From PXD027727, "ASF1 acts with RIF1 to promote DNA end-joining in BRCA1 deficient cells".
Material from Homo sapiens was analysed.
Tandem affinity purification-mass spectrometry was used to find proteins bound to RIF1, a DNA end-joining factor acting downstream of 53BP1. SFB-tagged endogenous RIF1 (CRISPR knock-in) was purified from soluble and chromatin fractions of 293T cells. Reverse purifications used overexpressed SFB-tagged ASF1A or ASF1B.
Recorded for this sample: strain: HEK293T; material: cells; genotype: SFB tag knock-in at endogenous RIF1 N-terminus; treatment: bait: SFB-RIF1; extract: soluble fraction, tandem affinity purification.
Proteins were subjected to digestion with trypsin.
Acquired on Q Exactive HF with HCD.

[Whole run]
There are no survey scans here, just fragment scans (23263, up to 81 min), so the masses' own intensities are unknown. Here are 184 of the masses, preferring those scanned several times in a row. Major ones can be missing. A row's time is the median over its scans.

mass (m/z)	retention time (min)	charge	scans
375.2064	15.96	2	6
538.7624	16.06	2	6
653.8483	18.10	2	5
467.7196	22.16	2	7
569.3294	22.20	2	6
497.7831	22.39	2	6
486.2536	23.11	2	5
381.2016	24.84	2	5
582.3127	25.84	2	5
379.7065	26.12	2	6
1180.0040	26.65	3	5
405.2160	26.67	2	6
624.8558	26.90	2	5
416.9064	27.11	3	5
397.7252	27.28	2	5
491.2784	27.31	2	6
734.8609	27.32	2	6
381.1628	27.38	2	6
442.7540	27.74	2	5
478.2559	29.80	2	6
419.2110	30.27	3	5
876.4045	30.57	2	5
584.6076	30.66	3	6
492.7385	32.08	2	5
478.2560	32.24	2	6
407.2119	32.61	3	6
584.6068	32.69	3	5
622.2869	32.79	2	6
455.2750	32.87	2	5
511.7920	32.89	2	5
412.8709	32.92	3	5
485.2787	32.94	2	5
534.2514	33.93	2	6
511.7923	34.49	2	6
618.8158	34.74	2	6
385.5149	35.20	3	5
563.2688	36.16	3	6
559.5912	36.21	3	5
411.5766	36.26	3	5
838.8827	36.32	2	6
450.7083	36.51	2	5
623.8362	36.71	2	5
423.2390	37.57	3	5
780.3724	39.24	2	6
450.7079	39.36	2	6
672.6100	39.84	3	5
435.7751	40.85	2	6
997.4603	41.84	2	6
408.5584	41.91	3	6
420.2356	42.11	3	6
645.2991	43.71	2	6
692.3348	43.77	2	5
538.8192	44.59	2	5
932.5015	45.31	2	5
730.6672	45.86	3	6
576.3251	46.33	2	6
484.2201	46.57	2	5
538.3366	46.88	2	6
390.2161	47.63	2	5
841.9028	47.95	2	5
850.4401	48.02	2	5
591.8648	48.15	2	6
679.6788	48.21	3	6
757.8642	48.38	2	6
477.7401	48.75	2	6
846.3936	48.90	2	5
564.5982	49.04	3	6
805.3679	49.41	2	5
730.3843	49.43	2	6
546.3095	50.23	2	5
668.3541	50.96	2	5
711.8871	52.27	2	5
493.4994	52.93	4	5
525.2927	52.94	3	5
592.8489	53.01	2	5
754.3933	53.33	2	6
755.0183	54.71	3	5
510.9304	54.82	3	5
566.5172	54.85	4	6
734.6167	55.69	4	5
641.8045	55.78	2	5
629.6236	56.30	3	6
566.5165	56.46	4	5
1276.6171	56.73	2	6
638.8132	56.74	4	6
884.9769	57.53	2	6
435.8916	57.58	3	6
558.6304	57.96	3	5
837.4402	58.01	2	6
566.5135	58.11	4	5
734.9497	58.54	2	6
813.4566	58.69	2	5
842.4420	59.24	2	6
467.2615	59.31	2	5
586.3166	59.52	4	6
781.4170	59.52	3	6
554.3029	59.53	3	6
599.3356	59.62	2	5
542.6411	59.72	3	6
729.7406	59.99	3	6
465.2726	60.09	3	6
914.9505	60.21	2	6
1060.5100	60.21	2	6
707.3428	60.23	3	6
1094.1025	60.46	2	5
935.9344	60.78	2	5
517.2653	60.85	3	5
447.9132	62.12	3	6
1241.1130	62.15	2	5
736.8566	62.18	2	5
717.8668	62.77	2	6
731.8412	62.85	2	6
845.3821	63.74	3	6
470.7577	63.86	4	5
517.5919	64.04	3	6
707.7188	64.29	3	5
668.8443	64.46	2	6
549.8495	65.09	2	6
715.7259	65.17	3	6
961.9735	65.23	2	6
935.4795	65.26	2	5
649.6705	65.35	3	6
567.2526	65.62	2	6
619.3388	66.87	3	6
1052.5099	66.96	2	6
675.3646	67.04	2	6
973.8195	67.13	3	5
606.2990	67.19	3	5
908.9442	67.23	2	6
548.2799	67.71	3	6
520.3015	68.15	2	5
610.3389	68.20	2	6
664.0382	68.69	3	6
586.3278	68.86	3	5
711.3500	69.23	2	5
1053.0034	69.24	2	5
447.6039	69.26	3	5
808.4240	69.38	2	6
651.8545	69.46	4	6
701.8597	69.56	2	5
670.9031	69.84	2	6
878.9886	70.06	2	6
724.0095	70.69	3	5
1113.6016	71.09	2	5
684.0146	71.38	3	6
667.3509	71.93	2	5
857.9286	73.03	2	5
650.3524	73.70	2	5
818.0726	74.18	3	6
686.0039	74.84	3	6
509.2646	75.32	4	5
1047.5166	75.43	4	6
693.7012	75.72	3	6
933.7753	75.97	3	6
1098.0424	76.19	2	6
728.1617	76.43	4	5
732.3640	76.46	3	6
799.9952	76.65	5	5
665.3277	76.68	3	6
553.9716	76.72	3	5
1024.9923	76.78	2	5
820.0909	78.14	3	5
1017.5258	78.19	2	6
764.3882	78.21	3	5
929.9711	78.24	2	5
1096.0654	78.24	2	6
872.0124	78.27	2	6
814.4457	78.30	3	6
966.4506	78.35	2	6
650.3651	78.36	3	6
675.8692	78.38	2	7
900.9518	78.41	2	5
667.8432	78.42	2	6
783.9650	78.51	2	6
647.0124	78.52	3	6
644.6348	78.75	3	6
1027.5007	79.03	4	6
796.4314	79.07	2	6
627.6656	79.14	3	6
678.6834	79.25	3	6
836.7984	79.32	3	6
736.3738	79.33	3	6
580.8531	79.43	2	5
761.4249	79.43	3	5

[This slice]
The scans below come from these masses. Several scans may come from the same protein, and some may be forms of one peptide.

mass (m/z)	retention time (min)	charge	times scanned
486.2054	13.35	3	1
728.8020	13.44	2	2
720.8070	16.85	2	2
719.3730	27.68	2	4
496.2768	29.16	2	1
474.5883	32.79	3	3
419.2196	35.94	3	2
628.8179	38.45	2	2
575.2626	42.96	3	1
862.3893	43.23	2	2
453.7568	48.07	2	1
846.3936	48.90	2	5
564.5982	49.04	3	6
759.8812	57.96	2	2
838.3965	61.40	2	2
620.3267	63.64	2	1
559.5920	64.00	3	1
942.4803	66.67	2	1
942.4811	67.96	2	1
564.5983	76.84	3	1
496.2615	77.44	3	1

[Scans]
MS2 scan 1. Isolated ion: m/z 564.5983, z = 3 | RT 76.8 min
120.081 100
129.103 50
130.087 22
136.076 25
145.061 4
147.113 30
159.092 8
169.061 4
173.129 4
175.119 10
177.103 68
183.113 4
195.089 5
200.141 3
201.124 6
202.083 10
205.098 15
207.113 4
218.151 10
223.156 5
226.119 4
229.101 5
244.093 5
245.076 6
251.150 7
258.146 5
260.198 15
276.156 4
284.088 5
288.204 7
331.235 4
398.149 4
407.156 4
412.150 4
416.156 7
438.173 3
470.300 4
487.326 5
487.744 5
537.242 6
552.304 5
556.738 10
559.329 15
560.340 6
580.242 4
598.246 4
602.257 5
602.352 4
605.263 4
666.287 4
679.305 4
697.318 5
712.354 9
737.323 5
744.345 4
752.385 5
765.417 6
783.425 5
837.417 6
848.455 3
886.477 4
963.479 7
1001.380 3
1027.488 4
First choice: GFSGGMKDM[Oxidation]YDQVLK - 90%; or GFSGGM[Oxidation]KDMYDQVLK - 10%
Protein: Acetyl-CoA carboxylase 1 (ACACA, Q13085) (or a close relative)
Peak identities for the leading candidate: 147.113 (y1 +K), 260.198 (y2 +L), 487.326 (y4 +QV), 602.352 (y5 +D), 765.417 (y6 +Y), 1027.488 (y8 +DM[Oxidation]), 744.345 (y13++), 205.098 (b2 +GF), 129.103 (y1-H2O), 130.087 (y1-NH3), 470.300 (y4-NH3), 848.455 (y7-CH4SO), 963.479 (y8-CH4SO), 712.354 (y13-CH4SO++), 177.103 (a2), 145.061 (internal SG), 202.083 (internal SGG), 244.093 (internal DQ), 407.156 (internal YDQ), 120.081 (imm(F)), 136.076 (imm(Y))
Another precursor seems to contribute: GHENVEAAQAEYIEK/3 at m/z 563.27, with 195.089 (b2), 276.156 (y2), 438.173 (b4), 537.242 (b5), 552.304 (y4), 666.287 (b6), 737.323 (b7), 752.385 (y6)

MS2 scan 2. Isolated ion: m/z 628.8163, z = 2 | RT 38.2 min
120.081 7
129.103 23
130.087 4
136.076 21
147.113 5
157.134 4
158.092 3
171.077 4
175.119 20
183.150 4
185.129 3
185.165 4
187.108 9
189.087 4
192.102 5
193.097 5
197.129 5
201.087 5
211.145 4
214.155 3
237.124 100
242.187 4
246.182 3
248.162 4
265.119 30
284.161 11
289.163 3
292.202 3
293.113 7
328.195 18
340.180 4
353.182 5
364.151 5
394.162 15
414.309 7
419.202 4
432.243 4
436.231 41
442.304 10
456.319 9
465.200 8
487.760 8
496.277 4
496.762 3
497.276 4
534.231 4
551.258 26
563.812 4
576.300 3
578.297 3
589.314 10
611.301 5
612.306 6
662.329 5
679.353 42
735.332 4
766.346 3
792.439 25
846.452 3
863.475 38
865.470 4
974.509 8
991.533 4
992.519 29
First choice: TYQ[Deamidated]AIKDFNR - 99%
Protein: Acetyl-CoA carboxylase 1 (ACACA, Q13085)
Peak identities: 175.119 (y1 +R), 289.163 (y2 +N), 436.231 (y3 +F), 551.258 (y4 +D), 679.353 (y5 +K), 340.180 (y5++), 792.439 (y6 +I), 863.475 (y7 +A), 432.243 (y7++), 992.519 (y8 +Q[Deamidated]), 496.762 (y8++), 578.297 (y9++ +Y), 265.119 (b2 +TY), 394.162 (b3 +Q[Deamidated]), 465.200 (b4 +A), 158.092 (y1-NH3), 419.202 (y3-NH3), 534.231 (y4-NH3), 662.329 (y5-NH3), 846.452 (y7-NH3), 974.509 (y8-H2O), 487.760 (y8-H2O++), 237.124 (a2), 157.134 (internal AI-CO), 185.129 (internal AI), 201.087 (internal Q[Deamidated]A), 242.187 (internal IK), 293.113 (internal YQ[Deamidated]), 364.151 (internal YQ[Deamidated]A), 120.081 (imm(F)), 136.076 (imm(Y))

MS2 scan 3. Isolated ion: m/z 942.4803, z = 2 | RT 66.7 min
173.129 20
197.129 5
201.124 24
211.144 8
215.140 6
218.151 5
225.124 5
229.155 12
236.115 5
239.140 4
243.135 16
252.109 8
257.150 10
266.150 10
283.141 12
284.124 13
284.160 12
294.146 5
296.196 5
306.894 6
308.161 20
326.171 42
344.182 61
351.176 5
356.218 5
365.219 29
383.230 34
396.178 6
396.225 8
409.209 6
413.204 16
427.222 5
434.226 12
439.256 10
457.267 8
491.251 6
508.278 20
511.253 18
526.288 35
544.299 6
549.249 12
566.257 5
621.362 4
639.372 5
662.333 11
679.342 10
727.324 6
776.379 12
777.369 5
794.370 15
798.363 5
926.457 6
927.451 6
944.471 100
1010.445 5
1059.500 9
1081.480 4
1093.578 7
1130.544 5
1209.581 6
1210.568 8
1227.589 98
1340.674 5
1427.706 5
First choice: TVE[Methyl]LSIPADPANLDSEAK - 80%
Protein: Acetyl-CoA carboxylase 1 (ACACA, Q13085), if the peptide is right
Peak identities: 218.151 (y2 +AK), 434.226 (y4 +SE), 549.249 (y5 +D), 662.333 (y6 +L), 776.379 (y7 +N), 944.471 (y9 +PA), 1059.500 (y10 +D), 1130.544 (y11 +A), 1227.589 (y12 +P), 1340.674 (y13 +I), 1427.706 (y14 +S), 201.124 (b2 +TV), 344.182 (b3 +E[Methyl]), 457.267 (b4 +L), 544.299 (b5 +S), 926.457 (y9-H2O), 927.451 (y9-NH3), 1209.581 (y12-H2O), 1210.568 (y12-NH3), 326.171 (b3-H2O), 439.256 (b4-H2O), 526.288 (b5-H2O), 639.372 (b6-H2O), 173.129 (a2), 211.144 (internal IP), 215.140 (internal VE[Methyl]-CO), 225.124 (internal VE[Methyl]-H2O), 229.155 (internal E[Methyl]L-CO), 239.140 (internal E[Methyl]L-H2O), 243.135 (internal VE[Methyl]), 257.150 (internal E[Methyl]L), 283.141 (internal PAN), 284.124 (internal PAD), 356.218 (internal VE[Methyl]L), 396.225 (internal PANL), 511.253 (internal PANLD), 566.257 (internal PADPAN)

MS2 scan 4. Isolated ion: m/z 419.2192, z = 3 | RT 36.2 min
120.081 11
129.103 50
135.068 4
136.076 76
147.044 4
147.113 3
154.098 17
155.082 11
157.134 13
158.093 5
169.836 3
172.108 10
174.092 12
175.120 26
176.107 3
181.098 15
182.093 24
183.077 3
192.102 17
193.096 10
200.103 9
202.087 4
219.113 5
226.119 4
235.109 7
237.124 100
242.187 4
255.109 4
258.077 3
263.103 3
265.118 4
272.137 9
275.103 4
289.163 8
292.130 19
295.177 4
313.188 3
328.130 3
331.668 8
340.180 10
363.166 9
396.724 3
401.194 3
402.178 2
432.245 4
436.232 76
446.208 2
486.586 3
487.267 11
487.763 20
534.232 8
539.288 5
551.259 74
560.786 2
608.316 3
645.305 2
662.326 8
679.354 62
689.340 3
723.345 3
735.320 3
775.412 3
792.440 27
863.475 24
Against scan 2, the neutral mass is about 0.98 Da lighter. The peaks in common include scan 2's y2, y3, y4, y5, y5++, y6, y7 and y7++.
First choice: TYQAIKDFNR - 99%
Protein: Acetyl-CoA carboxylase 1 (ACACA, Q13085)
Peak identities: 175.120 (y1 +R), 289.163 (y2 +N), 436.232 (y3 +F), 551.259 (y4 +D), 679.354 (y5 +K), 340.180 (y5++), 792.440 (y6 +I), 396.724 (y6++), 863.475 (y7 +A), 432.245 (y7++), 265.118 (b2 +TY), 158.093 (y1-NH3), 272.137 (y2-NH3), 534.232 (y4-NH3), 662.326 (y5-NH3), 331.668 (y5-NH3++), 775.412 (y6-NH3), 487.267 (y8-H2O++), 446.208 (b4-H2O), 237.124 (a2), 172.108 (internal QA-CO), 200.103 (internal QA), 235.109 (internal DF-CO), 242.187 (internal IK), 263.103 (internal DF), 292.130 (internal YQ), 313.188 (internal QAI), 363.166 (internal YQA), 120.081 (imm(F)), 136.076 (imm(Y))

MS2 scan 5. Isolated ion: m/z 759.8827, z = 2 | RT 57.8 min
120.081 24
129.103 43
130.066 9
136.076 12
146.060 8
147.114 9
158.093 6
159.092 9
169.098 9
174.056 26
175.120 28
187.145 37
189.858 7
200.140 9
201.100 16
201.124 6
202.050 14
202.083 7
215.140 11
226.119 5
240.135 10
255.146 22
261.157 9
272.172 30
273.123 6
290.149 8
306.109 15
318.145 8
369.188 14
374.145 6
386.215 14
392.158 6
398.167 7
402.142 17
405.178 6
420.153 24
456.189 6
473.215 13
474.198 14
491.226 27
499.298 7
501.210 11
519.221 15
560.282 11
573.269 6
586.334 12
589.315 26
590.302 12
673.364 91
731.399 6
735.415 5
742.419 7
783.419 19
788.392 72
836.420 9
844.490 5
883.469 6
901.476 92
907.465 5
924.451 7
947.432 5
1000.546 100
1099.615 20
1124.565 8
First choice: GGSW[Dioxidation]VVIDSSINPR - 90%
Protein: Acetyl-CoA carboxylase 1 (ACACA, Q13085)
Peak identities: 175.120 (y1 +R), 272.172 (y2 +P), 386.215 (y3 +N), 499.298 (y4 +I), 586.334 (y5 +S), 673.364 (y6 +S), 788.392 (y7 +D), 901.476 (y8 +I), 1000.546 (y9 +V), 1099.615 (y10 +V), 202.083 (b3 +GGS), 420.153 (b4 +W[Dioxidation]), 519.221 (b5 +V), 158.093 (y1-NH3), 255.146 (y2-NH3), 369.188 (y3-NH3), 883.469 (y8-H2O), 402.142 (b4-H2O), 501.210 (b5-H2O), 392.158 (a4), 491.226 (a5), 201.124 (internal SI), 290.149 (internal W[Dioxidation]V-CO), 306.109 (internal SW[Dioxidation]), 318.145 (internal W[Dioxidation]V), 405.178 (internal SW[Dioxidation]V), 159.092 (imm(W))

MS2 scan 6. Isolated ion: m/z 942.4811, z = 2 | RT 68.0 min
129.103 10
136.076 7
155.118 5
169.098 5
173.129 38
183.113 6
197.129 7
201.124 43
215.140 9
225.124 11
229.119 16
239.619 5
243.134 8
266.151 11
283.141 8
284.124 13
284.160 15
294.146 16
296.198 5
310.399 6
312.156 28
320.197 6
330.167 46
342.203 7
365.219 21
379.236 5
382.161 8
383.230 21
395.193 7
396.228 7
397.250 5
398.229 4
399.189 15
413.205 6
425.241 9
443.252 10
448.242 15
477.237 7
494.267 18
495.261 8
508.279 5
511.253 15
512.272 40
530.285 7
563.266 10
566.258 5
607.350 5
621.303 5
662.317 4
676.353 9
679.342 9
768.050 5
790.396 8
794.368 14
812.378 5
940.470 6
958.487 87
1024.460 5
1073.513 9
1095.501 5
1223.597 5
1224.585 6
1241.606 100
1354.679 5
First choice: TVELSIPADPANLDSE[Methyl]AK - 85%
Protein: Acetyl-CoA carboxylase 1 (ACACA, Q13085)
Peak identities: 448.242 (y4), 563.266 (y5 +D), 676.353 (y6 +L), 790.396 (y7 +N), 958.487 (y9 +PA), 1073.513 (y10 +D), 1241.606 (y12 +PA), 621.303 (y12++), 1354.679 (y13 +I), 201.124 (b2 +TV), 330.167 (b3 +E), 443.252 (b4 +L), 530.285 (b5 +S), 129.103 (y1-H2O), 940.470 (y9-H2O), 1223.597 (y12-H2O), 1224.585 (y12-NH3), 183.113 (b2-H2O), 312.156 (b3-H2O), 425.241 (b4-H2O), 512.272 (b5-H2O), 173.129 (a2), 169.098 (internal PA), 215.140 (internal EL-CO), 225.124 (internal EL-H2O), 229.119 (internal VE), 243.134 (internal EL), 283.141 (internal PAN), 284.124 (internal PAD), 342.203 (internal VEL), 396.228 (internal PANL), 511.253 (internal PANLD), 566.258 (internal PADPAN)

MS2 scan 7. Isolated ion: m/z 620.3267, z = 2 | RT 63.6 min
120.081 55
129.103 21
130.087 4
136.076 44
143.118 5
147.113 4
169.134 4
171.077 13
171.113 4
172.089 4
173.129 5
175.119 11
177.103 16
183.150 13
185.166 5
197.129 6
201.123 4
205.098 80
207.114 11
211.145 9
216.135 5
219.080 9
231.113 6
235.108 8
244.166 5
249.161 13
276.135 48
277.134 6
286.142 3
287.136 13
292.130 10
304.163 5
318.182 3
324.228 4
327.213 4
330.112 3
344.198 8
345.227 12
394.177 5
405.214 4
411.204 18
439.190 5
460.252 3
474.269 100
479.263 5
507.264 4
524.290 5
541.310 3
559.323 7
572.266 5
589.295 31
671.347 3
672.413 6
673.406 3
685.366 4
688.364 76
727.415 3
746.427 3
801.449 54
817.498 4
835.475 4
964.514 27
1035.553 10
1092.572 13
First choice: FGAYIVDGLRE - 99%
Protein: Acetyl-CoA carboxylase 1 (ACACA, Q13085)
Peak identities: 304.163 (y2 +RE), 474.269 (y4 +GL), 589.295 (y5 +D), 688.364 (y6 +V), 801.449 (y7 +I), 964.514 (y8 +Y), 1035.553 (y9 +A), 205.098 (b2 +FG), 276.135 (b3 +A), 287.136 (y2-NH3), 572.266 (y5-NH3), 177.103 (a2), 143.118 (internal GL-CO), 171.113 (internal GL), 207.114 (internal AY-CO), 235.108 (internal AY), 286.142 (internal DGL), 292.130 (internal GAY), 327.213 (internal GLR), 405.214 (internal GAYI), 120.081 (imm(F)), 136.076 (imm(Y))

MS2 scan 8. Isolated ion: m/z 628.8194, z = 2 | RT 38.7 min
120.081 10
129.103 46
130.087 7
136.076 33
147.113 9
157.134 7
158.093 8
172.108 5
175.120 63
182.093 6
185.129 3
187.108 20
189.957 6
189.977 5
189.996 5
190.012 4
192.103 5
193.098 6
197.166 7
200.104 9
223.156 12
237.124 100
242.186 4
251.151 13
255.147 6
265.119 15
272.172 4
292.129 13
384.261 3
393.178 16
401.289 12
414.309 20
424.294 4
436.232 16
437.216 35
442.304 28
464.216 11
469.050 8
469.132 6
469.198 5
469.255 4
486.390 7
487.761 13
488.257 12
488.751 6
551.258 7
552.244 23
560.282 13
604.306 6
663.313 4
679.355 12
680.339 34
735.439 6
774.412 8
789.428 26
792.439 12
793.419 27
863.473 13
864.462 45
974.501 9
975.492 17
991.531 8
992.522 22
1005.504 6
The same precursor as scan 2 and at about the same time. A modification may sit on another residue here, which would move the fragments between the two sites. Shared peaks include that scan's b2, y1 and y8.
First choice: TYQAIKDFN[Deamidated]R - 98%
Protein: Acetyl-CoA carboxylase 1 (ACACA, Q13085)
Peak identities: 175.120 (y1 +R), 437.216 (y3 +FN[Deamidated]), 552.244 (y4 +D), 680.339 (y5 +K), 793.419 (y6 +I), 864.462 (y7 +A), 992.522 (y8 +Q), 265.119 (b2 +TY), 393.178 (b3 +Q), 464.216 (b4 +A), 158.093 (y1-NH3), 663.313 (y5-NH3), 974.501 (y8-H2O), 975.492 (y8-NH3), 487.761 (y8-H2O++), 237.124 (a2), 157.134 (internal AI-CO), 172.108 (internal QA-CO), 185.129 (internal AI), 200.104 (internal QA), 242.186 (internal IK), 292.129 (internal YQ), 120.081 (imm(F)), 136.076 (imm(Y))

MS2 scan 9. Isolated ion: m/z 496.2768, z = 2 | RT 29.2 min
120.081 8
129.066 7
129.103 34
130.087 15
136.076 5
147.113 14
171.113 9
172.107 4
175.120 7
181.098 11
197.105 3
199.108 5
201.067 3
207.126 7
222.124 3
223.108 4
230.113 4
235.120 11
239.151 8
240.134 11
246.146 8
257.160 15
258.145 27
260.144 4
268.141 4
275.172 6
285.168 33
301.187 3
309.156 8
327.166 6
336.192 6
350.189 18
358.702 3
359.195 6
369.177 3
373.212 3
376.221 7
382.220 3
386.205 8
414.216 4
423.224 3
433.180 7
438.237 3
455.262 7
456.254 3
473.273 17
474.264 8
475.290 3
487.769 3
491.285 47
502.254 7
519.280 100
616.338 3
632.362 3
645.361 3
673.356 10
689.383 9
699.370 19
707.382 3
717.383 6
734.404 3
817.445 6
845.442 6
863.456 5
First choice: AGRPHPTQK - 99%
Protein: Acetyl-CoA carboxylase 1 (ACACA, Q13085)
Peak identities: 147.113 (y1 +K), 275.172 (y2 +Q), 376.221 (y3 +T), 473.273 (y4 +P), 707.382 (y6 +PH), 129.066 (b2 +AG), 285.168 (b3 +R), 382.220 (b4 +P), 519.280 (b5 +H), 260.144 (b5++), 616.338 (b6 +P), 717.383 (b7 +T), 359.195 (b7++), 845.442 (b8 +Q), 423.224 (b8++), 129.103 (y1-H2O), 130.087 (y1-NH3), 257.160 (y2-H2O), 258.145 (y2-NH3), 455.262 (y4-H2O), 268.141 (b3-NH3), 502.254 (b5-NH3), 699.370 (b7-H2O), 350.189 (b7-H2O++), 414.216 (b8-H2O++), 491.285 (a5), 689.383 (a7), 817.445 (a8), 487.769 (precursor-NH3++), 171.113 (internal PT-CO), 181.098 (internal PT-H2O), 199.108 (internal PT), 207.126 (internal PH-CO), 230.113 (internal TQ), 235.120 (internal PH), 309.156 (internal PTQ-H2O), 327.166 (internal PTQ)

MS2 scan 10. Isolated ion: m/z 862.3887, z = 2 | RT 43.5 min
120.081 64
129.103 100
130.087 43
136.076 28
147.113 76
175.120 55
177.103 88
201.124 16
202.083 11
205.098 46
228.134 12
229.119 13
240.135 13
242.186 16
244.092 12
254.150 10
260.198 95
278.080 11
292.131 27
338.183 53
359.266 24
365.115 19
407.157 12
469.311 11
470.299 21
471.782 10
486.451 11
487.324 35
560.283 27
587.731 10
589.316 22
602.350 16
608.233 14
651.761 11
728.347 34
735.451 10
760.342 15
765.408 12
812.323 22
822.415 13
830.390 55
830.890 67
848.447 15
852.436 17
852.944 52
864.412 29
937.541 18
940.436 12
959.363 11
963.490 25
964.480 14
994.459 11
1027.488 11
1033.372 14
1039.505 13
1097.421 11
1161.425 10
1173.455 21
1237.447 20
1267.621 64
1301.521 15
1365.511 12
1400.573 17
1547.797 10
Compared with scan 1, the neutral mass is about 31.99 Da heavier. The peaks in common include that scan's b2, y1, y2, y4, y5, y6 and y8. Moved by the same mass, divided by the ion's charge: that scan's y13++ to 760.342.
First choice: GFSGGM[Dioxidation]KDM[Oxidation]YDQVLK - 90%
Protein: Acetyl-CoA carboxylase 1 (ACACA, Q13085) (or a close relative)
Peak identities: 147.113 (y1 +K), 260.198 (y2 +L), 359.266 (y3 +V), 487.324 (y4 +Q), 602.350 (y5 +D), 765.408 (y6 +Y), 1027.488 (y8 +DM[Oxidation]), 760.342 (y13++), 205.098 (b2 +GF), 292.131 (b3 +S), 812.323 (b8), 959.363 (b9 +M[Oxidation]), 1237.447 (b11 +YD), 1365.511 (b12 +Q), 129.103 (y1-H2O), 130.087 (y1-NH3), 242.186 (y2-H2O), 469.311 (y4-H2O), 470.299 (y4-NH3), 848.447 (y7-CH4SO), 728.347 (y13-CH4SO++), 1173.455 (b11-CH4SO), 1301.521 (b12-CH4SO), 1400.573 (b13-CH4SO), 177.103 (a2), 830.390 (precursor-CH4SO++), 202.083 (internal SGG), 278.080 (internal GGM[Dioxidation]), 365.115 (internal SGGM[Dioxidation]), 407.157 (internal M[Dioxidation]KD), 120.081 (imm(F)), 136.076 (imm(Y)), 830.890 (precursor-CH4SO++ 13C)

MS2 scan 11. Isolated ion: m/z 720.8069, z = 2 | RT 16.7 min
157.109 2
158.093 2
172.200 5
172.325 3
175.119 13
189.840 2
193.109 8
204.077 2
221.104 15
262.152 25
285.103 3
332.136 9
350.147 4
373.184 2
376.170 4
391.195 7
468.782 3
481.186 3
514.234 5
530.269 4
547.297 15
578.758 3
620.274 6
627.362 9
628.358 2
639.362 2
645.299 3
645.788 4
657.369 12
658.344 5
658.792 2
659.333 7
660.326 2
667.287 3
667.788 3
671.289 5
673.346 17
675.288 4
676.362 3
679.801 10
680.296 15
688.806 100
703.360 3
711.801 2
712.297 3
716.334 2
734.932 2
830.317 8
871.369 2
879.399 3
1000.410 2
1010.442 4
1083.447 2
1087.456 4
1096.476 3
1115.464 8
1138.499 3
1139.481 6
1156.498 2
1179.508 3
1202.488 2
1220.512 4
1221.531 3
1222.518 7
First choice: HM[Oxidation]EMYADRESR - 99%
Protein: Acetyl-CoA carboxylase 1 (ACACA, Q13085)
Peak identities: 175.119 (y1 +R), 262.152 (y2 +S), 391.195 (y3 +E), 547.297 (y4 +R), 514.234 (y8++), 578.758 (y9++ +E), 285.103 (b2 +HM[Oxidation]), 157.109 (y1-H2O), 158.093 (y1-NH3), 373.184 (y3-H2O), 530.269 (y4-NH3), 645.299 (y5-NH3), 716.334 (y6-NH3), 879.399 (y7-NH3), 1010.442 (y8-NH3), 1138.499 (y9-H2O), 1139.481 (y9-NH3), 221.104 (b2-CH4SO), 350.147 (b3-CH4SO), 481.186 (b4-CH4SO), 830.317 (b7-CH4SO), 1115.464 (b9-CH4SO), 1202.488 (b10-CH4SO), 688.806 (precursor-CH4SO++), 711.801 (precursor-H2O++), 712.297 (precursor-NH3++)

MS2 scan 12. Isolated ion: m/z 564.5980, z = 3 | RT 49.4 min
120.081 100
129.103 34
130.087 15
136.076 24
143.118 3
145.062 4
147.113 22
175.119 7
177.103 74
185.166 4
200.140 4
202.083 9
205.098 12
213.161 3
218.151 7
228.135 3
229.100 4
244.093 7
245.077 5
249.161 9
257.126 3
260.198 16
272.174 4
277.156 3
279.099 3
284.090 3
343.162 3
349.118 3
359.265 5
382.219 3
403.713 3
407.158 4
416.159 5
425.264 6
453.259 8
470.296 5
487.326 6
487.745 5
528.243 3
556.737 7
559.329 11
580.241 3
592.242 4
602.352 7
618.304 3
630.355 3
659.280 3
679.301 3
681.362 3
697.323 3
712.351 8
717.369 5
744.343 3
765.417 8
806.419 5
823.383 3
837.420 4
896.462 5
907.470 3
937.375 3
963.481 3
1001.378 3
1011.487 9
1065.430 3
The same precursor as scan 1, but 27 min earlier. A modification may sit on another residue here, which would move the fragments between the two sites. Recurring here: that scan's b2, y1, y2, y4, y5, y6 and y13++.
First choice: GFSGGM[Oxidation]KDMYDQVLK - 98%
Protein: Acetyl-CoA carboxylase 1 (ACACA, Q13085) (or a close relative)
Peak identities: 147.113 (y1 +K), 260.198 (y2 +L), 359.265 (y3 +V), 487.326 (y4 +Q), 602.352 (y5 +D), 765.417 (y6 +Y), 896.462 (y7 +M), 1011.487 (y8 +D), 744.343 (y13++), 205.098 (b2 +GF), 129.103 (y1-H2O), 130.087 (y1-NH3), 470.296 (y4-NH3), 712.351 (y13-CH4SO++), 177.103 (a2), 145.062 (internal SG), 185.166 (internal VL-CO), 200.140 (internal QV-CO), 202.083 (internal SGG), 213.161 (internal VL), 228.135 (internal QV), 244.093 (internal DQ), 279.099 (internal YD), 343.162 (internal DQV), 349.118 (internal SGGM[Oxidation]), 407.158 (internal YDQ), 120.081 (imm(F)), 136.076 (imm(Y))

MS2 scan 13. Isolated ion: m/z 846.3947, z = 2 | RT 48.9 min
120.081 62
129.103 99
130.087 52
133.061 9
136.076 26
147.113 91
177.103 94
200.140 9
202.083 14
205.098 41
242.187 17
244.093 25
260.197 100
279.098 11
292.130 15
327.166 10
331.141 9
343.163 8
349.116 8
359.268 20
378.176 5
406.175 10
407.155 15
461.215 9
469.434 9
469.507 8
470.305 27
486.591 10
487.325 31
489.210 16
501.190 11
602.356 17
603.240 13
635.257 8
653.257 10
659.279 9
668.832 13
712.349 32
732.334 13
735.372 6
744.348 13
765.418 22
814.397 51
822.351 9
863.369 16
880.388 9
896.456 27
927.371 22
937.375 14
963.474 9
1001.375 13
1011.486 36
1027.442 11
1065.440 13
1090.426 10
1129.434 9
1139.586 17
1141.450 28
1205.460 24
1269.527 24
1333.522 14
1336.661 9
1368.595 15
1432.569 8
The same neutral mass as scan 1, at another charge, but 28 min earlier. A modification may sit on another residue here, which would move the fragments between the two sites. Recurring here: scan 1's b2, y1, y2, y4, y5, y6 and y13++.
First choice: GFSGGM[Oxidation]KDMYDQVLK - 99%
Protein: Acetyl-CoA carboxylase 1 (ACACA, Q13085) (or a close relative)
Peak identities: 147.113 (y1 +K), 260.197 (y2 +L), 359.268 (y3 +V), 487.325 (y4 +Q), 602.356 (y5 +D), 765.418 (y6 +Y), 896.456 (y7 +M), 1011.486 (y8 +D), 1139.586 (y9 +K), 744.348 (y13++), 205.098 (b2 +GF), 292.130 (b3 +S), 406.175 (b5 +GG), 927.371 (b9), 1090.426 (b10 +Y), 1205.460 (b11 +D), 603.240 (b11++), 1333.522 (b12 +Q), 129.103 (y1-H2O), 130.087 (y1-NH3), 242.187 (y2-H2O), 1336.661 (y12-CH4SO), 712.349 (y13-CH4SO++), 331.141 (b4-H2O), 489.210 (b6-CH4SO), 732.334 (b8-CH4SO), 863.369 (b9-CH4SO), 1269.527 (b12-CH4SO), 1368.595 (b13-CH4SO), 177.103 (a2), 378.176 (a5), 814.397 (precursor-CH4SO++), 202.083 (internal SGG), 244.093 (internal DQ), 279.098 (internal YD), 343.163 (internal DQV), 349.116 (internal SGGM[Oxidation]), 407.155 (internal YDQ), 120.081 (imm(F)), 136.076 (imm(Y))

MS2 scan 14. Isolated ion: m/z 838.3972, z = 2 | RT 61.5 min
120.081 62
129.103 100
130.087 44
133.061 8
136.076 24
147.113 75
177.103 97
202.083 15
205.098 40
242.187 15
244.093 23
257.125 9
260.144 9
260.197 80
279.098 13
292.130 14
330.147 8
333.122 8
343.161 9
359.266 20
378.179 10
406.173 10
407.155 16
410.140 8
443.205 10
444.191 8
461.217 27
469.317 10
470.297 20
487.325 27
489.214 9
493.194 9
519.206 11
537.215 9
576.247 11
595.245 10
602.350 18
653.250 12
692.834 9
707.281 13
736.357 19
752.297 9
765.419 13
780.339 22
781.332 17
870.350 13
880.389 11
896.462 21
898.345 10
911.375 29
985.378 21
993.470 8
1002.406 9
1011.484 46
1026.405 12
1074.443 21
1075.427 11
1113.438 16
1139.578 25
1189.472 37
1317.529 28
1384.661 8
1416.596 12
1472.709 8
Relative to scan 12, the neutral mass is about 15.99 Da lighter. The peaks in common include scan 12's y1, y2, y3, y4, y5, y6, y7 and y8. Moved by the same mass, divided by the ion's charge: that scan's y13++ to 736.357.
First choice: GFSGGMKDMYDQVLK - 99%
Protein: Acetyl-CoA carboxylase 1 (ACACA, Q13085) (or a close relative)
Peak identities: 147.113 (y1 +K), 260.197 (y2 +L), 359.266 (y3 +V), 487.325 (y4 +Q), 602.350 (y5 +D), 765.419 (y6 +Y), 896.462 (y7 +M), 1011.484 (y8 +D), 1139.578 (y9 +K), 1384.661 (y12 +GGM), 692.834 (y12++), 736.357 (y13++ +S), 205.098 (b2 +GF), 292.130 (b3 +S), 406.173 (b5 +GG), 537.215 (b6 +M), 780.339 (b8 +KD), 911.375 (b9 +M), 1074.443 (b10 +Y), 1189.472 (b11 +D), 1317.529 (b12 +Q), 1416.596 (b13 +V), 129.103 (y1-H2O), 130.087 (y1-NH3), 242.187 (y2-H2O), 469.317 (y4-H2O), 470.297 (y4-NH3), 993.470 (y8-H2O), 519.206 (b6-H2O), 177.103 (a2), 378.179 (a5), 202.083 (internal SGG), 244.093 (internal DQ), 260.144 (internal MK), 279.098 (internal YD), 333.122 (internal SGGM), 343.161 (internal DQV), 407.155 (internal YDQ), 410.140 (internal DMY), 120.081 (imm(F)), 136.076 (imm(Y))

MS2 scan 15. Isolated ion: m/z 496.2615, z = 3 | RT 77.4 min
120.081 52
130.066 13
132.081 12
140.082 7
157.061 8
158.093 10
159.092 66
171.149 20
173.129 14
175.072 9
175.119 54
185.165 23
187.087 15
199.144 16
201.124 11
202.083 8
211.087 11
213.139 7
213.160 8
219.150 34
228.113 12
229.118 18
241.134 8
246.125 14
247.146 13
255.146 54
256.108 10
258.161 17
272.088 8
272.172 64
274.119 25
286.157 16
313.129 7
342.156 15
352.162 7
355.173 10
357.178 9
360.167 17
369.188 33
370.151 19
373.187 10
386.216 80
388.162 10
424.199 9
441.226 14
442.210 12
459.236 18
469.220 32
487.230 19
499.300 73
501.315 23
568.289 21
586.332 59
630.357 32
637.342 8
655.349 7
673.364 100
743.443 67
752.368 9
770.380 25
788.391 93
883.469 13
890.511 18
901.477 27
Compared with scan 5, the neutral mass is about 31.99 Da lighter. Shared peaks include that scan's y1, y2, y3, y4, y5, y6, y7 and y8. Moved by the same mass: scan 5's b4 to 388.162, b5 to 487.230.
First choice: GGSWVVIDSSINPR - 99%
Protein: Acetyl-CoA carboxylase 1 (ACACA, Q13085)
Peak identities: 175.119 (y1 +R), 272.172 (y2 +P), 386.216 (y3 +N), 499.300 (y4 +I), 586.332 (y5 +S), 673.364 (y6 +S), 788.391 (y7 +D), 901.477 (y8 +I), 202.083 (b3 +GGS), 388.162 (b4 +W), 487.230 (b5 +V), 158.093 (y1-NH3), 255.146 (y2-NH3), 369.188 (y3-NH3), 655.349 (y6-H2O), 770.380 (y7-H2O), 883.469 (y8-H2O), 370.151 (b4-H2O), 469.220 (b5-H2O), 568.289 (b6-H2O), 360.167 (a4), 459.236 (a5), 157.061 (internal SS-H2O), 171.149 (internal VV-CO), 173.129 (internal SI-CO), 175.072 (internal SS), 185.165 (internal VI-CO), 199.144 (internal VV), 201.124 (internal SI), 213.160 (internal VI), 229.118 (internal ID), 246.125 (internal SW-CO), 256.108 (internal SW-H2O), 258.161 (internal WV-CO), 274.119 (internal SW), 286.157 (internal WV), 373.187 (internal SWV), 159.092 (imm(W))

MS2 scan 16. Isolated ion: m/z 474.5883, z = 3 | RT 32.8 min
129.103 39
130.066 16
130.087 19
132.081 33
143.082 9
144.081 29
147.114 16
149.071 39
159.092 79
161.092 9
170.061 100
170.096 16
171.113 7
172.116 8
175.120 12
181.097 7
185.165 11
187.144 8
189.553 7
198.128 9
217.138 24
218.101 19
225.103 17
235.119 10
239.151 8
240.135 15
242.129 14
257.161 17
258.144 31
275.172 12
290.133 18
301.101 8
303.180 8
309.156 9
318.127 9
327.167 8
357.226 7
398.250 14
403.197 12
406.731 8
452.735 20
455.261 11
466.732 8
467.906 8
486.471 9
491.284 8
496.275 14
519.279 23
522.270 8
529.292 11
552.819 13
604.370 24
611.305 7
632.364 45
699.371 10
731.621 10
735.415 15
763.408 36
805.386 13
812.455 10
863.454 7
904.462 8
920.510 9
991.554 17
First choice: WMLAGRPHPTQK - 90%
Protein: Acetyl-CoA carboxylase 1 (ACACA, Q13085)
Peak identities: 147.114 (y1 +K), 275.172 (y2 +Q), 920.510 (y8), 991.554 (y9 +A), 496.275 (y9++), 552.819 (y10++ +L), 318.127 (b2 +WM), 129.103 (y1-H2O), 130.087 (y1-NH3), 257.161 (y2-H2O), 258.144 (y2-NH3), 455.261 (y4-H2O), 466.732 (b8-NH3++), 290.133 (a2), 309.156 (internal PTQ-H2O), 327.167 (internal PTQ), 398.250 (internal LAGR), 159.092 (imm(W))

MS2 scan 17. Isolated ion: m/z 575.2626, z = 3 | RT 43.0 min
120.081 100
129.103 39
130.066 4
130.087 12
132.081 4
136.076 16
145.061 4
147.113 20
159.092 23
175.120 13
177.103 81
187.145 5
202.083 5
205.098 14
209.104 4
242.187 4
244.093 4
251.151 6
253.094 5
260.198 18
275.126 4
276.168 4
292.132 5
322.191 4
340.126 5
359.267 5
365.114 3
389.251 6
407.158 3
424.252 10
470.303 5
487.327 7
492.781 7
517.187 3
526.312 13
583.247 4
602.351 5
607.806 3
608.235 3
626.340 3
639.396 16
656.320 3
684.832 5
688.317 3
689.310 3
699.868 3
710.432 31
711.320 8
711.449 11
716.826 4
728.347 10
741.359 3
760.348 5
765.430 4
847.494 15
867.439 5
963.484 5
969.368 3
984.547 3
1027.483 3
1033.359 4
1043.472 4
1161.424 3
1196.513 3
Same neutral mass as scan 10, in a different charge state. A modification may sit on another residue here, which would move the fragments between the two sites. The peaks in common include that scan's b2, b3, y1, y2, y3, y4, y5 and y13++.
First choice: GFSGGM[Oxidation]KDM[Dioxidation]YDQVLK - 90%
Protein: Acetyl-CoA carboxylase 1 (ACACA, Q13085) (or a close relative)
Peak identities: 147.113 (y1 +K), 260.198 (y2 +L), 359.267 (y3 +V), 487.327 (y4 +Q), 602.351 (y5 +D), 1043.472 (y8 +DM[Dioxidation]Y), 688.317 (y11++ +GM[Oxidation]K), 716.826 (y12++ +G), 760.348 (y13++ +S), 205.098 (b2 +GF), 292.132 (b3 +S), 129.103 (y1-H2O), 130.087 (y1-NH3), 242.187 (y2-H2O), 470.303 (y4-NH3), 656.320 (y11-CH4SO++), 684.832 (y12-CH4SO++), 728.347 (y13-CH4SO++), 177.103 (a2), 145.061 (internal SG), 202.083 (internal SGG), 244.093 (internal DQ), 407.158 (internal KDM[Dioxidation]), 120.081 (imm(F)), 136.076 (imm(Y))

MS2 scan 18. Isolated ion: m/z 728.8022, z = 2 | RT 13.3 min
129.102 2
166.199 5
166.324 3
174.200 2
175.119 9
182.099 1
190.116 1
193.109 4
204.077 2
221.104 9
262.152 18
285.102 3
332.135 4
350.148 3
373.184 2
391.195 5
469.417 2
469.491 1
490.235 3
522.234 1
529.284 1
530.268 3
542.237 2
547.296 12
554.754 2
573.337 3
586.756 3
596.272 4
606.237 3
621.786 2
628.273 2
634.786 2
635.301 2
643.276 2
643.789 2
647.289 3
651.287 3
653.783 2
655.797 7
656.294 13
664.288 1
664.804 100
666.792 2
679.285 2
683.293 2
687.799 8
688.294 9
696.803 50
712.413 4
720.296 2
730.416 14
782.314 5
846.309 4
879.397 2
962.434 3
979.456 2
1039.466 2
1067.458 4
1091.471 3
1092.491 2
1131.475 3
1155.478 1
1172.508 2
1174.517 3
Compared with scan 11, this peptide measures about 15.99 Da heavier. Shared peaks include that scan's b2, y1, y2, y3 and y4. Moved by the same mass, divided by the ion's charge: scan 11's y8++ to 522.234, y9++ to 586.756.
First choice: HM[Oxidation]EM[Oxidation]YADRESR - 99%
Protein: Acetyl-CoA carboxylase 1 (ACACA, Q13085)
Peak identities: 175.119 (y1 +R), 262.152 (y2 +S), 391.195 (y3 +E), 547.296 (y4 +R), 522.234 (y8++), 1172.508 (y9 +E), 586.756 (y9++), 285.102 (b2 +HM[Oxidation]), 373.184 (y3-H2O), 529.284 (y4-H2O), 530.268 (y4-NH3), 879.397 (y7-NH3), 979.456 (y8-CH4SO), 490.235 (y8-CH4SO++), 1155.478 (y9-NH3), 554.754 (y9-CH4SO++), 221.104 (b2-CH4SO), 350.148 (b3-CH4SO), 846.309 (b7-CH4SO), 696.803 (precursor-CH4SO++), 720.296 (precursor-NH3++)

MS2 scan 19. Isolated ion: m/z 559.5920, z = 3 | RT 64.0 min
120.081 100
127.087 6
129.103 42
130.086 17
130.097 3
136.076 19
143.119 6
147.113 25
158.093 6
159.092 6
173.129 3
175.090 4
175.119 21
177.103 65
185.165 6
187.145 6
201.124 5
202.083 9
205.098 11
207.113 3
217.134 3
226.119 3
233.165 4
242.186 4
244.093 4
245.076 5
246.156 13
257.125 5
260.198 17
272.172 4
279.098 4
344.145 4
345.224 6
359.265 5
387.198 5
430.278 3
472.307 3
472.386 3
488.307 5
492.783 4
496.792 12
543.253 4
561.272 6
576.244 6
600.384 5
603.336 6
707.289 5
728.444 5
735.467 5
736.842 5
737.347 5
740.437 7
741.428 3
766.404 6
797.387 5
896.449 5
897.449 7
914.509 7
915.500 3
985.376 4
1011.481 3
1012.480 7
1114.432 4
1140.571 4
Compared with scan 14, the neutral mass is about 0.97 Da heavier. The peaks in common include scan 14's b2, y1, y2 and y3. Moved by the same mass: that scan's y4 to 488.307, y5 to 603.336, y6 to 766.404, y7 to 897.449, y8 to 1012.480.
First choice: GFSGGMKDMYDQ[Deamidated]VLK - 99%
Protein: Acetyl-CoA carboxylase 1 (ACACA, Q13085) (or a close relative)
Peak identities: 147.113 (y1 +K), 260.198 (y2 +L), 359.265 (y3 +V), 488.307 (y4 +Q[Deamidated]), 603.336 (y5 +D), 766.404 (y6 +Y), 897.449 (y7 +M), 1012.480 (y8 +D), 1140.571 (y9 +K), 736.842 (y13++), 205.098 (b2 +GF), 129.103 (y1-H2O), 130.086 (y1-NH3), 242.186 (y2-H2O), 177.103 (a2), 202.083 (internal SGG), 245.076 (internal DQ[Deamidated]), 279.098 (internal YD), 344.145 (internal DQ[Deamidated]V), 120.081 (imm(F)), 136.076 (imm(Y)), 737.347 (y13++ 13C)

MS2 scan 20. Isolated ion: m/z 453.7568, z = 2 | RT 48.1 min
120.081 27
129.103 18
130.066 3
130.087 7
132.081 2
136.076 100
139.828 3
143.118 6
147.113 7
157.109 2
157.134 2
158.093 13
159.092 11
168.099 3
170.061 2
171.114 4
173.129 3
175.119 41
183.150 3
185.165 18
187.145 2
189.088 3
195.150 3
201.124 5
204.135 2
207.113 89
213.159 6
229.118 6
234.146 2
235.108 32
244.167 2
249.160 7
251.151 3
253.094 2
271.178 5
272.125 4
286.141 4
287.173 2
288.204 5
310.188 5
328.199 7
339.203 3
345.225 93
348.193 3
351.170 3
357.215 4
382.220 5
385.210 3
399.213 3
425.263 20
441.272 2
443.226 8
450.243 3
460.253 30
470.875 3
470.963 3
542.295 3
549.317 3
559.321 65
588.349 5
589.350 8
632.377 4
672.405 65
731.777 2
First choice: AYIVDGLR - 99%
Protein: Acetyl-CoA carboxylase 1 (ACACA, Q13085) (or a close relative)
Peak identities: 175.119 (y1 +R), 288.204 (y2 +L), 345.225 (y3 +G), 460.253 (y4 +D), 559.321 (y5 +V), 672.405 (y6 +I), 235.108 (b2 +AY), 348.193 (b3 +I), 157.109 (y1-H2O), 158.093 (y1-NH3), 271.178 (y2-NH3), 328.199 (y3-NH3), 443.226 (y4-NH3), 542.295 (y5-NH3), 207.113 (a2), 143.118 (internal GL-CO), 171.114 (internal GL), 185.165 (internal IV-CO), 213.159 (internal IV), 272.125 (internal VDG), 286.141 (internal DGL), 385.210 (internal IVDG), 136.076 (imm(Y))

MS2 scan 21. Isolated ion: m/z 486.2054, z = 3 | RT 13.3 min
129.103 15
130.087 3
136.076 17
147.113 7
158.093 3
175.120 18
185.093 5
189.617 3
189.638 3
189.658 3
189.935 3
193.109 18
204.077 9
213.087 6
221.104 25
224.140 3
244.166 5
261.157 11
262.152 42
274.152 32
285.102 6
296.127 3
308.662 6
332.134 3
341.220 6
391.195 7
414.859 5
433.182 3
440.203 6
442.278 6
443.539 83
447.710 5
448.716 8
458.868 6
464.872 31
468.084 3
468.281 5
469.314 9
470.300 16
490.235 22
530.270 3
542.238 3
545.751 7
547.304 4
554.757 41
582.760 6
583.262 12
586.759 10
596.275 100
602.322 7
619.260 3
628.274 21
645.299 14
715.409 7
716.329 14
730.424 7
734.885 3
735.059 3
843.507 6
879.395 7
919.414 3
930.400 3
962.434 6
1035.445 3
Same neutral mass as scan 18, in a different charge state and at about the same time. The peaks in common include that scan's b2, y1, y2, y3 and y9++.
First choice: HM[Oxidation]EM[Oxidation]YADRESR - 99%
Protein: Acetyl-CoA carboxylase 1 (ACACA, Q13085)
Peak identities: 175.120 (y1 +R), 262.152 (y2 +S), 391.195 (y3 +E), 274.152 (y4++ +R), 448.716 (y7++ +YAD), 586.759 (y9++ +EM[Oxidation]), 285.102 (b2 +HM[Oxidation]), 158.093 (y1-NH3), 530.270 (y4-NH3), 645.299 (y5-NH3), 716.329 (y6-NH3), 879.395 (y7-NH3), 440.203 (y7-NH3++), 554.757 (y9-CH4SO++), 221.104 (b2-CH4SO), 464.872 (precursor-CH4SO+++), 136.076 (imm(Y))

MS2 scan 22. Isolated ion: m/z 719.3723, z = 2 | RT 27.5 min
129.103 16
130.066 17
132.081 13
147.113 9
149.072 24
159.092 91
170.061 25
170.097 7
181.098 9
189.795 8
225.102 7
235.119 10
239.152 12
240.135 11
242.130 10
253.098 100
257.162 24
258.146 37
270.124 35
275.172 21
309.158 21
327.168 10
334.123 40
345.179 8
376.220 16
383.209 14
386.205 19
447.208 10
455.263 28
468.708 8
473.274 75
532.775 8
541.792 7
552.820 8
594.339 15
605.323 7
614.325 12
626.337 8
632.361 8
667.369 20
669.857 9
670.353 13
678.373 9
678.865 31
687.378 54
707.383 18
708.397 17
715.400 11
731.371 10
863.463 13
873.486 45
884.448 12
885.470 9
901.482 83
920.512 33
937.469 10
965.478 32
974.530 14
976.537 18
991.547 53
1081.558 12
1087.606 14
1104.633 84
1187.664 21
Compared with scan 16, this peptide measures about 15.99 Da heavier. Shared peaks include that scan's y1, y2, y8, y9 and y10++. Moved by the same mass: scan 16's b2 to 334.123.
First choice: WM[Oxidation]LAGRPHPTQK - 90%
Protein: Acetyl-CoA carboxylase 1 (ACACA, Q13085)
Peak identities: 147.113 (y1 +K), 275.172 (y2 +Q), 376.220 (y3 +T), 473.274 (y4 +P), 707.383 (y6 +PH), 920.512 (y8 +GR), 991.547 (y9 +A), 1104.633 (y10 +L), 552.820 (y10++), 626.337 (y11++ +M[Oxidation]), 334.123 (b2 +WM[Oxidation]), 447.208 (b3 +L), 731.371 (b6 +AGR), 965.478 (b8 +PH), 129.103 (y1-H2O), 257.162 (y2-H2O), 258.146 (y2-NH3), 455.263 (y4-H2O), 1087.606 (y10-NH3), 1187.664 (y11-CH4SO), 594.339 (y11-CH4SO++), 270.124 (b2-CH4SO), 383.209 (b3-CH4SO), 667.369 (b6-CH4SO), 901.482 (b8-CH4SO), 687.378 (precursor-CH4SO++), 235.119 (internal PH), 309.158 (internal PTQ-H2O), 327.168 (internal PTQ), 159.092 (imm(W))

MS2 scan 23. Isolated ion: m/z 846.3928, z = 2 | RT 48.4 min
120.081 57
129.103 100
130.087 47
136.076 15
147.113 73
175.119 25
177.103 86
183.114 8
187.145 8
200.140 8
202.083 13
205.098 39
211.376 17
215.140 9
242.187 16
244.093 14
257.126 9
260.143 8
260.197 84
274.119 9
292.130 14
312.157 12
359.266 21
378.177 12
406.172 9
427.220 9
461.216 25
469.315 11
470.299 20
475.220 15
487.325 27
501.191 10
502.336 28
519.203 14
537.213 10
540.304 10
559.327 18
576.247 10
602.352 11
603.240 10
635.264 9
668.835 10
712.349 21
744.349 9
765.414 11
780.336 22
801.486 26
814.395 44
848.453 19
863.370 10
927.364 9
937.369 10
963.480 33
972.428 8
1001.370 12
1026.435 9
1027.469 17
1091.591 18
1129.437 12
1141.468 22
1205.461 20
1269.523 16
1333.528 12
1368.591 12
The same neutral mass as scan 12, in a different charge state. A modification may sit on another residue here, which would move the fragments between the two sites. Recurring here: scan 12's b2, y1, y2, y3, y4, y5, y6 and y13++.
First choice: GFSGGMKDM[Oxidation]YDQVLK - 99%
Protein: Acetyl-CoA carboxylase 1 (ACACA, Q13085) (or a close relative)
Peak identities: 147.113 (y1 +K), 260.197 (y2 +L), 359.266 (y3 +V), 487.325 (y4 +Q), 602.352 (y5 +D), 765.414 (y6 +Y), 1027.469 (y8 +DM[Oxidation]), 744.349 (y13++), 205.098 (b2 +GF), 292.130 (b3 +S), 406.172 (b5 +GG), 537.213 (b6 +M), 780.336 (b8 +KD), 927.364 (b9 +M[Oxidation]), 1205.461 (b11 +YD), 603.240 (b11++), 1333.528 (b12 +Q), 129.103 (y1-H2O), 130.087 (y1-NH3), 242.187 (y2-H2O), 469.315 (y4-H2O), 470.299 (y4-NH3), 848.453 (y7-CH4SO), 963.480 (y8-CH4SO), 712.349 (y13-CH4SO++), 274.119 (b3-H2O), 519.203 (b6-H2O), 863.370 (b9-CH4SO), 1026.435 (b10-CH4SO), 1141.468 (b11-CH4SO), 1269.523 (b12-CH4SO), 1368.591 (b13-CH4SO), 177.103 (a2), 378.177 (a5), 814.395 (precursor-CH4SO++), 202.083 (internal SGG), 244.093 (internal DQ), 260.143 (internal MK), 120.081 (imm(F)), 136.076 (imm(Y))

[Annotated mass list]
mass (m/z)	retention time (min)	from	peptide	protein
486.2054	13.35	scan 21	HM[Oxidation]EM[Oxidation]YADRESR	ACACA
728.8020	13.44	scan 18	HM[Oxidation]EM[Oxidation]YADRESR	ACACA
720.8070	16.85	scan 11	HM[Oxidation]EMYADRESR	ACACA
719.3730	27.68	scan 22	WM[Oxidation]LAGRPHPTQK	ACACA
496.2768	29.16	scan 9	AGRPHPTQK	ACACA
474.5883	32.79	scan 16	WMLAGRPHPTQK	ACACA
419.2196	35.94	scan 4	TYQAIKDFNR	ACACA
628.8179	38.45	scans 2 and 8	TYQ[Deamidated]AIKDFNR	ACACA
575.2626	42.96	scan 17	GFSGGM[Oxidation]KDM[Dioxidation]YDQVLK	ACACA (or a close relative)
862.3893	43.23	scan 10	GFSGGM[Dioxidation]KDM[Oxidation]YDQVLK	ACACA (or a close relative)
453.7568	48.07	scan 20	AYIVDGLR	ACACA (or a close relative)
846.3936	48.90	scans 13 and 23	GFSGGM[Oxidation]KDMYDQVLK	ACACA (or a close relative)
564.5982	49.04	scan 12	GFSGGM[Oxidation]KDMYDQVLK	ACACA (or a close relative)
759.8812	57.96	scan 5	GGSW[Dioxidation]VVIDSSINPR	ACACA
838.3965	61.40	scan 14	GFSGGMKDMYDQVLK	ACACA (or a close relative)
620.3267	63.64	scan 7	FGAYIVDGLRE	ACACA
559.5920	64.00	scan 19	GFSGGMKDMYDQ[Deamidated]VLK	ACACA (or a close relative)
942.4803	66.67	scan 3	TVE[Methyl]LSIPADPANLDSEAK (uncertain)	ACACA, if the peptide is right
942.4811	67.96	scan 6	TVELSIPADPANLDSE[Methyl]AK	ACACA
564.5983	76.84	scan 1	GFSGGMKDM[Oxidation]YDQVLK (site uncertain)	ACACA (or a close relative)
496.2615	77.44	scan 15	GGSWVVIDSSINPR	ACACA

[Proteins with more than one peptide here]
- Scans 1, 2, 4, 5, 6, 7, 8, 9, 10, 11, 12, 13, 14, 15, 16, 17, 18, 19, 20, 21, 22 and 23: 9 peptides of Acetyl-CoA carboxylase 1 (ACACA, Q13085). These scans cover residues 1936-1947, 1992-2009, 2026-2035, 2048-2073 and 2090-2114 of its 2346 residues. 2 of the peptides could also come from a close relative. Scan 3 may belong here too.